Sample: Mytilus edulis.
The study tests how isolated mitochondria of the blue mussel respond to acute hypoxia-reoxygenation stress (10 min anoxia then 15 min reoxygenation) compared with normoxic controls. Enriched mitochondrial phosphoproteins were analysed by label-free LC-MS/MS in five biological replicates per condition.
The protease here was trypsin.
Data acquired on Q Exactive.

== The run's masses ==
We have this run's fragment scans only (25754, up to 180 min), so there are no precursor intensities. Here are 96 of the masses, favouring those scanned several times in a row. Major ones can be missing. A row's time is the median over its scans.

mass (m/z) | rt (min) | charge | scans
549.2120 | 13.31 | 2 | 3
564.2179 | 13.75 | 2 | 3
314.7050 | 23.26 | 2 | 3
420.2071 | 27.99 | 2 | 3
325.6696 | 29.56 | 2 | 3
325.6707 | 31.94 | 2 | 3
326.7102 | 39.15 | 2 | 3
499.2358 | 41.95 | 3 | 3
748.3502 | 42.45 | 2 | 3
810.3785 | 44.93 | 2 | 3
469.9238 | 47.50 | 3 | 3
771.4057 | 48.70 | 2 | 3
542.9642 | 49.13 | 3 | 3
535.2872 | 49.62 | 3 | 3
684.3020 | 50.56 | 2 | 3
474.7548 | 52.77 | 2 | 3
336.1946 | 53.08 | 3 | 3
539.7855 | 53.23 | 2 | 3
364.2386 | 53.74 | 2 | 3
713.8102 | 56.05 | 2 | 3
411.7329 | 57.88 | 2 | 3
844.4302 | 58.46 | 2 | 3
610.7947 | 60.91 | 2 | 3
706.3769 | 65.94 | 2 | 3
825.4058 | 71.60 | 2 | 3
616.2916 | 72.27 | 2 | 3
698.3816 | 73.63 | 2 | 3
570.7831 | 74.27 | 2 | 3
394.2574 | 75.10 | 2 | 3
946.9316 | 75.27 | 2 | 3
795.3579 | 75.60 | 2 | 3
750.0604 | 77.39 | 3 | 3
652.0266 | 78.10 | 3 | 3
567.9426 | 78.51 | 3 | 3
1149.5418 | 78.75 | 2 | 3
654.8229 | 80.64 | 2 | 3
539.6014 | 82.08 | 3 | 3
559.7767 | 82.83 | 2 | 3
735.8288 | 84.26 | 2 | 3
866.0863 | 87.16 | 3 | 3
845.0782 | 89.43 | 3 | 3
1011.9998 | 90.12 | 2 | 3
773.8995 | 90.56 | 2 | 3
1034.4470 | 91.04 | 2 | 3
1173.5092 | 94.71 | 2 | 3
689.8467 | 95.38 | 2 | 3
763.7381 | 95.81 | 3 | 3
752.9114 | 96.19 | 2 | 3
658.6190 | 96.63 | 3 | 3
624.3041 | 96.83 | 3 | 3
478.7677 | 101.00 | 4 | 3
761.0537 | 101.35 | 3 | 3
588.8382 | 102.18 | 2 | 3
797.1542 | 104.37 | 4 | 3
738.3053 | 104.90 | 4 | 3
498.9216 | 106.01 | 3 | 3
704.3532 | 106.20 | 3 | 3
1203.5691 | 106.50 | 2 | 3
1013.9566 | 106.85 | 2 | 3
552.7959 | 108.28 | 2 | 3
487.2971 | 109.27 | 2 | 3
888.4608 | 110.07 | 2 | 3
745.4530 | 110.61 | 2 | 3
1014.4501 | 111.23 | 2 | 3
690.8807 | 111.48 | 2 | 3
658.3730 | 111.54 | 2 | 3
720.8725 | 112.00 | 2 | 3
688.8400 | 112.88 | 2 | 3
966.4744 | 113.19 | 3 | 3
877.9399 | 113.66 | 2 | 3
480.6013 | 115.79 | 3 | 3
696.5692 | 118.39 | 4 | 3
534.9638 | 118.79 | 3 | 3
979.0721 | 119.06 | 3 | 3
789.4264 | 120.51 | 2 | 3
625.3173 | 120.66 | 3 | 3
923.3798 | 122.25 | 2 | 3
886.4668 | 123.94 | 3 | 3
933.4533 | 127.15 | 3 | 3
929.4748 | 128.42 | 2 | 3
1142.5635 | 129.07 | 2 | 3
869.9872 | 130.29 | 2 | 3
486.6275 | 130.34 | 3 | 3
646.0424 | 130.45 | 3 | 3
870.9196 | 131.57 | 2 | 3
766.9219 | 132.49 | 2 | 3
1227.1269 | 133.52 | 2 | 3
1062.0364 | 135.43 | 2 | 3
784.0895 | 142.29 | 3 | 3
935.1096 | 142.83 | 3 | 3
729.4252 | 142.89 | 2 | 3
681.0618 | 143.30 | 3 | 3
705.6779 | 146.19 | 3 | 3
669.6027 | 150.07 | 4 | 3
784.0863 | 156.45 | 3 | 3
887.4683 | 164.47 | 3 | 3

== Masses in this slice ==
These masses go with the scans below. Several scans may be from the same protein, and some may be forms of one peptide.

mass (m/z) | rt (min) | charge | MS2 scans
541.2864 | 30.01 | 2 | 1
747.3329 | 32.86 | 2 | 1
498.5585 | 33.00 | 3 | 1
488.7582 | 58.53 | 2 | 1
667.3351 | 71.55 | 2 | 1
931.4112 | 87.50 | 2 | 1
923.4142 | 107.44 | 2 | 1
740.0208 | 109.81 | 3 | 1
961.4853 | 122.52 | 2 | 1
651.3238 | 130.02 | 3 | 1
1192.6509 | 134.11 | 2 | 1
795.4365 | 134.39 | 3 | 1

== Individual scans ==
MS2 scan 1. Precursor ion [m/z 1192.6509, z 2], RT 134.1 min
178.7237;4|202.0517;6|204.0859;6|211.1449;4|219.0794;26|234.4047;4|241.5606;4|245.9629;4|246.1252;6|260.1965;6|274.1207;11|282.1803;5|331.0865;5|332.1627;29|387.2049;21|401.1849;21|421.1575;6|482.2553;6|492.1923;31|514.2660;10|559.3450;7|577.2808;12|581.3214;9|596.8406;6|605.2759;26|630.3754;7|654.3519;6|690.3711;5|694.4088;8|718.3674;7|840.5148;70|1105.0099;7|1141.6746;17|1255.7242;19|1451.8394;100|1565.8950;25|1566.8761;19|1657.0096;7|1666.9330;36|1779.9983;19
Best hit: AM[Oxidation]IC[Carbamidomethyl]IITNPVNSTLPLAAEVLK
Confidence in the match: very high
Could also be: none
Annotated peaks:
178.7237;4 "unknown"|202.0517;6 "unknown"|204.0859;6 "unknown"|211.1449;4 "int(LP)"|219.0794;26 "b2"|234.4047;4 "unknown"|241.5606;4 "unknown"|245.9629;4 "unknown"|246.1252;6 "int(IC[Carbamidomethyl]-CO)"|260.1965;6 "y2"|274.1207;11 "int(IC[Carbamidomethyl])"|282.1803;5 "int(PLA)"|331.0865;5 "unknown"|332.1627;29 "b3"|387.2049;21 "int(IC[Carbamidomethyl]I)"|401.1849;21 "unknown"|421.1575;6 "int(M[Oxidation]IC[Carbamidomethyl])"|482.2553;6 "unknown"|492.1923;31 "b4"|514.2660;10 "unknown"|559.3450;7 "y5"|577.2808;12 "a5"|581.3214;9 "unknown"|596.8406;6 "unknown"|605.2759;26 "b5"|630.3754;7 "y6"|654.3519;6 "unknown"|690.3711;5 "unknown"|694.4088;8 "unknown"|718.3674;7 "b6"|840.5148;70 "y8"|1105.0099;7 "unknown"|1141.6746;17 "y11"|1255.7242;19 "y12"|1451.8394;100 "y14"|1565.8950;25 "y15"|1566.8761;19 "unknown"|1657.0096;7 "unknown"|1666.9330;36 "y16"|1779.9983;19 "y17"

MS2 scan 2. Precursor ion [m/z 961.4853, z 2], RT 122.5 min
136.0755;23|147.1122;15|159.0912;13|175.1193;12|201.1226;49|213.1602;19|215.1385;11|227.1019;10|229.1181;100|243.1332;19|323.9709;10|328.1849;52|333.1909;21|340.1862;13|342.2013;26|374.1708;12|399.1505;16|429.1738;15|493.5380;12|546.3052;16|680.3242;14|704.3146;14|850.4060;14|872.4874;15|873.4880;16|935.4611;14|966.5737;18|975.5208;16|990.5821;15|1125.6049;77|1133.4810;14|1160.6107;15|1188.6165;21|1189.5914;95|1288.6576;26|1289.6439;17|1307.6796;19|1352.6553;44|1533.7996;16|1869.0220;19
Best hit: VEVLEYPELGM[Oxidation]EAIWK
Confidence in the match: high
Could also be: none
Annotated peaks:
136.0755;23 "Imm-Y"|147.1122;15 "y1"|159.0912;13 "Imm-W"|175.1193;12 "unknown"|201.1226;49 "a2"|213.1602;19 "int(VL)"|215.1385;11 "int(LE-CO)"|227.1019;10 "int(PE)"|229.1181;100 "b2"|243.1332;19 "int(LE)"|323.9709;10 "unknown"|328.1849;52 "b3"|333.1909;21 "y2"|340.1862;13 "int(PEL)"|342.2013;26 "int(EVL)"|374.1708;12 "unknown"|399.1505;16 "unknown"|429.1738;15 "unknown"|493.5380;12 "unknown"|546.3052;16 "unknown"|680.3242;14 "unknown"|704.3146;14 "unknown"|850.4060;14 "y7"|872.4874;15 "unknown"|873.4880;16 "unknown"|935.4611;14 "unknown"|966.5737;18 "unknown"|975.5208;16 "unknown"|990.5821;15 "unknown"|1125.6049;77 "unknown"|1133.4810;14 "unknown"|1160.6107;15 "unknown"|1188.6165;21 "unknown"|1189.5914;95 "y10"|1288.6576;26 "y11-CH4SO"|1289.6439;17 "unknown"|1307.6796;19 "unknown"|1352.6553;44 "y11"|1533.7996;16 "unknown"|1869.0220;19 "unknown"

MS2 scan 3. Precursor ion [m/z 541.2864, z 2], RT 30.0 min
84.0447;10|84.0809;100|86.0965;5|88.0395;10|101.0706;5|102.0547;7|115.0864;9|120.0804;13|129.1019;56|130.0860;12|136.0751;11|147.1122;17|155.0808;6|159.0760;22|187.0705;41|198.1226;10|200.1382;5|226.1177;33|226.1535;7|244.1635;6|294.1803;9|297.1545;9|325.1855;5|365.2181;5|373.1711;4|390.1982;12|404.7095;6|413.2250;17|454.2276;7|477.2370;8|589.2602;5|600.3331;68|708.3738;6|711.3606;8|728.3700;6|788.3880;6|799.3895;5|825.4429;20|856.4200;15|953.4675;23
Best hit: KPGAAYEAFK
Confidence in the match: very high
Could also be: none
Annotated peaks:
84.0447;10 "Imm-E-H2O"|84.0809;100 "Imm-K-NH3"|86.0965;5 "unknown"|88.0395;10 "unknown"|101.0706;5 "unknown"|102.0547;7 "Imm-E"|115.0864;9 "unknown"|120.0804;13 "Imm-F"|129.1019;56 "y1-H2O"|130.0860;12 "y1-NH3"|136.0751;11 "Imm-Y"|147.1122;17 "y1"|155.0808;6 "unknown"|159.0760;22 "unknown"|187.0705;41 "unknown"|198.1226;10 "unknown"|200.1382;5 "unknown"|226.1177;33 "int(PGA)"|226.1535;7 "b2"|244.1635;6 "unknown"|294.1803;9 "y2"|297.1545;9 "int(PGAA)"|325.1855;5 "unknown"|365.2181;5 "y3"|373.1711;4 "unknown"|390.1982;12 "unknown"|404.7095;6 "unknown"|413.2250;17 "unknown"|454.2276;7 "unknown"|477.2370;8 "y9++"|589.2602;5 "int(PGAAYE)"|600.3331;68 "unknown"|708.3738;6 "unknown"|711.3606;8 "unknown"|728.3700;6 "unknown"|788.3880;6 "b8"|799.3895;5 "y7"|825.4429;20 "unknown"|856.4200;15 "y8"|953.4675;23 "y9"

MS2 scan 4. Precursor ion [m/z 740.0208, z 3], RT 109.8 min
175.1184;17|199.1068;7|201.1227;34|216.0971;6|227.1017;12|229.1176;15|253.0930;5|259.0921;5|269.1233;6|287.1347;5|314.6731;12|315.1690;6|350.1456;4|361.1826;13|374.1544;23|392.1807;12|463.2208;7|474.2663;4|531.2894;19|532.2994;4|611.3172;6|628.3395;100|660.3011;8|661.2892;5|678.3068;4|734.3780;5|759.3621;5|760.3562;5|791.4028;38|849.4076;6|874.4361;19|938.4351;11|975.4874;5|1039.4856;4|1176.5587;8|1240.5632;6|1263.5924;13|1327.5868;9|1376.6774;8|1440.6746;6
Best hit: no peptide assigned

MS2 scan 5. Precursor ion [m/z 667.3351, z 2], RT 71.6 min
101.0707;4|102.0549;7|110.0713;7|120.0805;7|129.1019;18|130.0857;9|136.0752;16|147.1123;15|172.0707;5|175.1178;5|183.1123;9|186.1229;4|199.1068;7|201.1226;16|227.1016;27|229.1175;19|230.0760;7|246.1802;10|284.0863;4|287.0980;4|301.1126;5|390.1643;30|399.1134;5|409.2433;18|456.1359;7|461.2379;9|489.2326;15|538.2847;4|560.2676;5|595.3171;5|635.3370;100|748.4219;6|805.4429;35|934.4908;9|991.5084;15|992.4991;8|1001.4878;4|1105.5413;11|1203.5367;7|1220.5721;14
Best hit: IDNGEGLPEYVK
Confidence in the match: very high
Could also be: none
Annotated peaks:
101.0707;4 "unknown"|102.0549;7 "Imm-E"|110.0713;7 "unknown"|120.0805;7 "unknown"|129.1019;18 "y1-H2O"|130.0857;9 "y1-NH3"|136.0752;16 "Imm-Y"|147.1123;15 "y1"|172.0707;5 "int(NG)"|175.1178;5 "unknown"|183.1123;9 "unknown"|186.1229;4 "unknown"|199.1068;7 "int(PE-CO)"|201.1226;16 "a2"|227.1016;27 "int(PE)"|229.1175;19 "b2"|230.0760;7 "int(DN)"|246.1802;10 "y2"|284.0863;4 "unknown"|287.0980;4 "int(DNG)"|301.1126;5 "int(NGE)"|390.1643;30 "int(PEY)"|399.1134;5 "unknown"|409.2433;18 "y3"|456.1359;7 "unknown"|461.2379;9 "unknown"|489.2326;15 "int(PEYV)"|538.2847;4 "y4"|560.2676;5 "unknown"|595.3171;5 "unknown"|635.3370;100 "y5"|748.4219;6 "y6"|805.4429;35 "y7"|934.4908;9 "y8"|991.5084;15 "y9"|992.4991;8 "unknown"|1001.4878;4 "unknown"|1105.5413;11 "y10"|1203.5367;7 "unknown"|1220.5721;14 "y11"

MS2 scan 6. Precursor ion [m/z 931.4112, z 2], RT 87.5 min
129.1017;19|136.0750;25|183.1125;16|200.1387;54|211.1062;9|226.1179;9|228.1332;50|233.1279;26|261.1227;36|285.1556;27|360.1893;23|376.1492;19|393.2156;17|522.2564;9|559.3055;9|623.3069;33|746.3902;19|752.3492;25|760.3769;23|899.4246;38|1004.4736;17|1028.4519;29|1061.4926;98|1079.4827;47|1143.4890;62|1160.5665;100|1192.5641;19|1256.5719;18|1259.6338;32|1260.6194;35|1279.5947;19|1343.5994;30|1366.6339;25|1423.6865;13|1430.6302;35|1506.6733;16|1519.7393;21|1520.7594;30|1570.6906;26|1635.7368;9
Best hit: NLGM[Oxidation]SSLDEFETEM[Oxidation]VK
Confidence in the match: very high
Could also be: none
Annotated peaks:
129.1017;19 "y1-H2O"|136.0750;25 "unknown"|183.1125;16 "unknown"|200.1387;54 "a2"|211.1062;9 "b2-NH3"|226.1179;9 "unknown"|228.1332;50 "b2"|233.1279;26 "unknown"|261.1227;36 "unknown"|285.1556;27 "b3"|360.1893;23 "unknown"|376.1492;19 "unknown"|393.2156;17 "y3"|522.2564;9 "y4"|559.3055;9 "y5-CH4SO"|623.3069;33 "y5"|746.3902;19 "unknown"|752.3492;25 "y6"|760.3769;23 "unknown"|899.4246;38 "y7"|1004.4736;17 "unknown"|1028.4519;29 "y8"|1061.4926;98 "unknown"|1079.4827;47 "y9-CH4SO"|1143.4890;62 "y9"|1160.5665;100 "unknown"|1192.5641;19 "y10-CH4SO"|1256.5719;18 "y10"|1259.6338;32 "unknown"|1260.6194;35 "unknown"|1279.5947;19 "y11-CH4SO"|1343.5994;30 "y11"|1366.6339;25 "y12-CH4SO"|1423.6865;13 "unknown"|1430.6302;35 "y12"|1506.6733;16 "unknown"|1519.7393;21 "unknown"|1520.7594;30 "unknown"|1570.6906;26 "y14-CH4SO"|1635.7368;9 "unknown"
Probable second peptide in the scan: ILDPYVVGEEHYTVAR (2+, m/z 930.98): y6 746.39, y8 1004.47, y9 1061.49, y10 1160.57, y11 1259.63

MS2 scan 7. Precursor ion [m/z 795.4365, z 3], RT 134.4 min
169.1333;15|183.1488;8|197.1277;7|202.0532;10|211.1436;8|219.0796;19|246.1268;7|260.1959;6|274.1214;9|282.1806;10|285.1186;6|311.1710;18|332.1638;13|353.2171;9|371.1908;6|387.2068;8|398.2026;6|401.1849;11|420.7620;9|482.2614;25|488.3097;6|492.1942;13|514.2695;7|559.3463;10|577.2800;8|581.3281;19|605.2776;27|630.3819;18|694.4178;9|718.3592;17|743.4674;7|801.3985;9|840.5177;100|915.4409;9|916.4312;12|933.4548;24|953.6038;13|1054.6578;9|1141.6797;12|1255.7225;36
Same neutral mass as scan 1, at another charge and at about the same time. Recurring here: that scan's b5, b6, y2, y5, y6, y8, y11 and y12.
Best hit: AM[Oxidation]IC[Carbamidomethyl]IITNPVNSTLPLAAEVLK
Confidence in the match: very high
Could also be: none
Annotated peaks:
169.1333;15 "int(PV-CO)"|183.1488;8 "int(LP-CO)"|197.1277;7 "int(PV)"|202.0532;10 "unknown"|211.1436;8 "int(LP)"|219.0796;19 "b2"|246.1268;7 "int(IC[Carbamidomethyl]-CO)"|260.1959;6 "y2"|274.1214;9 "int(IC[Carbamidomethyl])"|282.1806;10 "int(PLA)"|285.1186;6 "unknown"|311.1710;18 "int(NPV)"|332.1638;13 "b3"|353.2171;9 "int(PLAA)"|371.1908;6 "int(AAEV)"|387.2068;8 "int(IC[Carbamidomethyl]I)"|398.2026;6 "int(PVNS)"|401.1849;11 "unknown"|420.7620;9 "y8++"|482.2614;25 "int(PLAAE)"|488.3097;6 "y4"|492.1942;13 "b4"|514.2695;7 "unknown"|559.3463;10 "y5"|577.2800;8 "a5"|581.3281;19 "int(PLAAEV)"|605.2776;27 "b5"|630.3819;18 "y6"|694.4178;9 "unknown"|718.3592;17 "b6"|743.4674;7 "y7"|801.3985;9 "b7-H2O"|840.5177;100 "y8"|915.4409;9 "b8-H2O"|916.4312;12 "b8-NH3"|933.4548;24 "b8"|953.6038;13 "y9"|1054.6578;9 "y10"|1141.6797;12 "y11"|1255.7225;36 "y12"

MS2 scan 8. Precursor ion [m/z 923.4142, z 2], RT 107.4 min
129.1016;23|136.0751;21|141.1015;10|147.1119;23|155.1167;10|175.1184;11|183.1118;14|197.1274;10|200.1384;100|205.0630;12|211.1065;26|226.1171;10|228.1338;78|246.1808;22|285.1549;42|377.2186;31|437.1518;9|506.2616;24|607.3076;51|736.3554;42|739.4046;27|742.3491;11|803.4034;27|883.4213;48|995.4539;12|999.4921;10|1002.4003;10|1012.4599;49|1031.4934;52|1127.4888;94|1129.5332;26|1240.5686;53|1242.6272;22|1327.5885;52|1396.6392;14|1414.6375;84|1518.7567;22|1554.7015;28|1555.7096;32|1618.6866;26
Relative to scan 6, the neutral mass is about 15.99 Da lighter. The peaks in common include scan 6's b2 and b3. Moved by the same mass: scan 6's y3 to 377.22, y4 to 506.26, y5 to 607.31, y6 to 736.36, y7 to 883.42.
Best hit: NLGM[Oxidation]SSLDEFETEMVK
Confidence in the match: very high
Could also be: none
Annotated peaks:
129.1016;23 "y1-H2O"|136.0751;21 "unknown"|141.1015;10 "unknown"|147.1119;23 "y1"|155.1167;10 "unknown"|175.1184;11 "unknown"|183.1118;14 "unknown"|197.1274;10 "unknown"|200.1384;100 "a2"|205.0630;12 "int(GM[Oxidation])"|211.1065;26 "b2-NH3"|226.1171;10 "unknown"|228.1338;78 "b2"|246.1808;22 "y2"|285.1549;42 "b3"|377.2186;31 "y3"|437.1518;9 "unknown"|506.2616;24 "y4"|607.3076;51 "y5"|736.3554;42 "y6"|739.4046;27 "unknown"|742.3491;11 "unknown"|803.4034;27 "unknown"|883.4213;48 "y7"|995.4539;12 "unknown"|999.4921;10 "unknown"|1002.4003;10 "unknown"|1012.4599;49 "y8"|1031.4934;52 "unknown"|1127.4888;94 "y9"|1129.5332;26 "unknown"|1240.5686;53 "y10"|1242.6272;22 "unknown"|1327.5885;52 "y11"|1396.6392;14 "y12-H2O"|1414.6375;84 "y12"|1518.7567;22 "unknown"|1554.7015;28 "unknown"|1555.7096;32 "unknown"|1618.6866;26 "y14"

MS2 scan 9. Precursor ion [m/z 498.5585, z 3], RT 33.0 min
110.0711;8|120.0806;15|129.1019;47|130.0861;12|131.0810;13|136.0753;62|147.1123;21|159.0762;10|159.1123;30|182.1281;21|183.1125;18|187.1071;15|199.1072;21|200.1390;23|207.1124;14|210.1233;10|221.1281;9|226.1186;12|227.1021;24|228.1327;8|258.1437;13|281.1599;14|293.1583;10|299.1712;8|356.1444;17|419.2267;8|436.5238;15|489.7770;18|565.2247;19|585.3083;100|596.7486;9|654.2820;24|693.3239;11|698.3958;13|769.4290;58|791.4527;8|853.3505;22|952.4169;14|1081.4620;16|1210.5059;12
Best hit: VSPEEVC[Carbamidomethyl]KC[Carbamidomethyl]EEK
Confidence in the match: very high
Could also be: none
Annotated peaks:
110.0711;8 "unknown"|120.0806;15 "unknown"|129.1019;47 "y1-H2O"|130.0861;12 "y1-NH3"|131.0810;13 "unknown"|136.0753;62 "unknown"|147.1123;21 "y1"|159.0762;10 "unknown"|159.1123;30 "a2"|182.1281;21 "unknown"|183.1125;18 "unknown"|187.1071;15 "b2"|199.1072;21 "unknown"|200.1390;23 "unknown"|207.1124;14 "unknown"|210.1233;10 "unknown"|221.1281;9 "unknown"|226.1186;12 "unknown"|227.1021;24 "unknown"|228.1327;8 "unknown"|258.1437;13 "y2-H2O"|281.1599;14 "unknown"|293.1583;10 "unknown"|299.1712;8 "unknown"|356.1444;17 "int(PEE)"|419.2267;8 "unknown"|436.5238;15 "y10+++"|489.7770;18 "unknown"|565.2247;19 "y4"|585.3083;100 "unknown"|596.7486;9 "y9-H2O++"|654.2820;24 "y10++"|693.3239;11 "y5"|698.3958;13 "unknown"|769.4290;58 "unknown"|791.4527;8 "unknown"|853.3505;22 "y6"|952.4169;14 "y7"|1081.4620;16 "y8"|1210.5059;12 "y9"

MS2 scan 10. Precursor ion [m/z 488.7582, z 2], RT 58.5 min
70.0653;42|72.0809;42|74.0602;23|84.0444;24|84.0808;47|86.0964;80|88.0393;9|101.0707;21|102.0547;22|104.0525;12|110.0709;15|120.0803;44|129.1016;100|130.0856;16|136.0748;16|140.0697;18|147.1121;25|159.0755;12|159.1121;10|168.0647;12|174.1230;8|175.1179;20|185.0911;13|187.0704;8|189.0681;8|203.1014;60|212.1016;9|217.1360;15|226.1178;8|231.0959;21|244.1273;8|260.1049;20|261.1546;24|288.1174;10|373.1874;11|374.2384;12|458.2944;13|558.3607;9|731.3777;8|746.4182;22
Best hit: TEGMALLNK
Confidence in the match: very high
Could also be: none
Annotated peaks:
70.0653;42 "unknown"|72.0809;42 "unknown"|74.0602;23 "a1"|84.0444;24 "Imm-E-H2O"|84.0808;47 "Imm-K-NH3"|86.0964;80 "Imm-L/I"|88.0393;9 "unknown"|101.0707;21 "unknown"|102.0547;22 "Imm-E"|104.0525;12 "Imm-M"|110.0709;15 "unknown"|120.0803;44 "unknown"|129.1016;100 "y1-H2O"|130.0856;16 "y1-NH3"|136.0748;16 "unknown"|140.0697;18 "unknown"|147.1121;25 "y1"|159.0755;12 "unknown"|159.1121;10 "unknown"|168.0647;12 "unknown"|174.1230;8 "unknown"|175.1179;20 "unknown"|185.0911;13 "unknown"|187.0704;8 "unknown"|189.0681;8 "unknown"|203.1014;60 "a2"|212.1016;9 "unknown"|217.1360;15 "unknown"|226.1178;8 "unknown"|231.0959;21 "b2"|244.1273;8 "y2-NH3"|260.1049;20 "int(GMA)"|261.1546;24 "y2"|288.1174;10 "b3"|373.1874;11 "int(GMAL)"|374.2384;12 "y3"|458.2944;13 "unknown"|558.3607;9 "y5"|731.3777;8 "unknown"|746.4182;22 "y7"

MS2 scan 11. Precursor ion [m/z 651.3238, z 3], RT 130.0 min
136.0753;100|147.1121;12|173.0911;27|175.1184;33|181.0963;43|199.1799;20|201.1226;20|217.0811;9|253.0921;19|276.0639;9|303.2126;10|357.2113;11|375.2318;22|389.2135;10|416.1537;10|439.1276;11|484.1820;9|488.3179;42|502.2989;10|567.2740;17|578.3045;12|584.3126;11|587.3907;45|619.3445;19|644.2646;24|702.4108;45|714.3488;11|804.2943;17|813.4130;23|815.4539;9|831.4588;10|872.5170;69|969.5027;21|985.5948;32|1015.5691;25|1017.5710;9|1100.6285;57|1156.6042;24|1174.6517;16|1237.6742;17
Best hit: YC[Carbamidomethyl]DLYHDIGLDVLTVR
Confidence in the match: very high
Could also be: none
Annotated peaks:
136.0753;100 "Imm-Y"|147.1121;12 "unknown"|173.0911;27 "unknown"|175.1184;33 "y1"|181.0963;43 "unknown"|199.1799;20 "unknown"|201.1226;20 "int(TV)"|217.0811;9 "unknown"|253.0921;19 "int(HD)"|276.0639;9 "int(C[Carbamidomethyl]D)"|303.2126;10 "unknown"|357.2113;11 "unknown"|375.2318;22 "y3"|389.2135;10 "unknown"|416.1537;10 "int(YHD)"|439.1276;11 "b3"|484.1820;9 "b7++"|488.3179;42 "y4"|502.2989;10 "unknown"|567.2740;17 "unknown"|578.3045;12 "unknown"|584.3126;11 "unknown"|587.3907;45 "y5"|619.3445;19 "y11++"|644.2646;24 "unknown"|702.4108;45 "y6"|714.3488;11 "unknown"|804.2943;17 "unknown"|813.4130;23 "unknown"|815.4539;9 "unknown"|831.4588;10 "unknown"|872.5170;69 "y8"|969.5027;21 "unknown"|985.5948;32 "y9"|1015.5691;25 "unknown"|1017.5710;9 "unknown"|1100.6285;57 "y10"|1156.6042;24 "unknown"|1174.6517;16 "unknown"|1237.6742;17 "y11"

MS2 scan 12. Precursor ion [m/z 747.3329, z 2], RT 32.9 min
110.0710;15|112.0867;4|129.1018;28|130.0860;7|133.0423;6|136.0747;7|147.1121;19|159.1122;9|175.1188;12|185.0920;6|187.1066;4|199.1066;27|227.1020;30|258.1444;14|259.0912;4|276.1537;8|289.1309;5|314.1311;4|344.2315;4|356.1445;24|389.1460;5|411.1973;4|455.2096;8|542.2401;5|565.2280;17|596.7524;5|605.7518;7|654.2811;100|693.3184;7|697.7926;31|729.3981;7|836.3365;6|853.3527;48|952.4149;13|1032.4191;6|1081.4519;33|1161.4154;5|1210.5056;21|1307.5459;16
The same neutral mass as scan 9, in a different charge state and at about the same time. The peaks in common include that scan's y1, y4, y5, y6, y7, y8, y9 and y10++.
Best hit: VSPEEVC[Carbamidomethyl]KC[Carbamidomethyl]EEK
Confidence in the match: very high
Could also be: none
Annotated peaks:
110.0710;15 "unknown"|112.0867;4 "unknown"|129.1018;28 "y1-H2O"|130.0860;7 "y1-NH3"|133.0423;6 "Imm-C(cam)"|136.0747;7 "unknown"|147.1121;19 "y1"|159.1122;9 "a2"|175.1188;12 "unknown"|185.0920;6 "int(SP)"|187.1066;4 "b2"|199.1066;27 "int(PE-CO)"|227.1020;30 "int(PE)"|258.1444;14 "y2-H2O"|259.0912;4 "int(EE)"|276.1537;8 "y2"|289.1309;5 "int(C[Carbamidomethyl]K)"|314.1311;4 "int(SPE)"|344.2315;4 "unknown"|356.1445;24 "int(PEE)"|389.1460;5 "int(EVC[Carbamidomethyl])"|411.1973;4 "unknown"|455.2096;8 "int(PEEV)"|542.2401;5 "b5"|565.2280;17 "y4"|596.7524;5 "y9-H2O++"|605.7518;7 "y9++"|654.2811;100 "y10++"|693.3184;7 "y5"|697.7926;31 "y11++"|729.3981;7 "unknown"|836.3365;6 "y6-NH3"|853.3527;48 "y6"|952.4149;13 "y7"|1032.4191;6 "unknown"|1081.4519;33 "y8"|1161.4154;5 "unknown"|1210.5056;21 "y9"|1307.5459;16 "y10"

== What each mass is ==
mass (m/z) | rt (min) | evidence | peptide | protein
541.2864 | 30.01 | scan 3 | KPGAAYEAFK | Eukaryotic translation initiation factor 2 subunit 1 (A0A8S3TTB9)
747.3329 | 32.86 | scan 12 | VSPEEVC[Carbamidomethyl]KC[Carbamidomethyl]EEK | Eukaryotic translation initiation factor 2 subunit 1 (A0A8S3TTB9)
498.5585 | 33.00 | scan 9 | VSPEEVC[Carbamidomethyl]KC[Carbamidomethyl]EEK | Eukaryotic translation initiation factor 2 subunit 1 (A0A8S3TTB9)
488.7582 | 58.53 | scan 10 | TEGMALLNK | Eukaryotic translation initiation factor 2 subunit 1 (A0A8S3TTB9)
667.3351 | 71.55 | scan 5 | IDNGEGLPEYVK | E4.2.1.2A (A0A8S3SXM3)
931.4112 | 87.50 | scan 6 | NLGM[Oxidation]SSLDEFETEM[Oxidation]VK | Malate dehydrogenase, mitochondrial (A0A8S3V8Q7)
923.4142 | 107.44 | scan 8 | NLGM[Oxidation]SSLDEFETEMVK | Malate dehydrogenase, mitochondrial (A0A8S3V8Q7)
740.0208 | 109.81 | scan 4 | not assigned | -
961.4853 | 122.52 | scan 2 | VEVLEYPELGM[Oxidation]EAIWK | E4.2.1.2A (A0A8S3SXM3)
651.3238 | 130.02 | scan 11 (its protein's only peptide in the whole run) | YC[Carbamidomethyl]DLYHDIGLDVLTVR | Homeobox protein orthopedia B,Homeobox protein orthopedia (A0A8S3SXA3) (rests on one peptide)
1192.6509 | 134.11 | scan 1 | AM[Oxidation]IC[Carbamidomethyl]IITNPVNSTLPLAAEVLK | Malate dehydrogenase, mitochondrial (A0A8S3V8Q7)
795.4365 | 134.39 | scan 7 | AM[Oxidation]IC[Carbamidomethyl]IITNPVNSTLPLAAEVLK | Malate dehydrogenase, mitochondrial (A0A8S3V8Q7)

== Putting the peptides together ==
- Scans 1, 6, 7 and 8: 2 peptides of Malate dehydrogenase, mitochondrial (MEDL_62807, A0A8S3V8Q7). These scans cover residues 140-161 and 306-321 of its 341 residues.
- Scans 2 and 5: 2 peptides of E4.2.1.2A (MEDL_34923, A0A8S3SXM3). These scans cover residues 544-555 and 613-628 of its 658 residues.
- Scans 3, 9, 10 and 12: 3 peptides of Eukaryotic translation initiation factor 2 subunit 1 (MEDL_47404, A0A8S3TTB9). These scans cover residues 70-81, 124-133 and 224-232 of its 309 residues.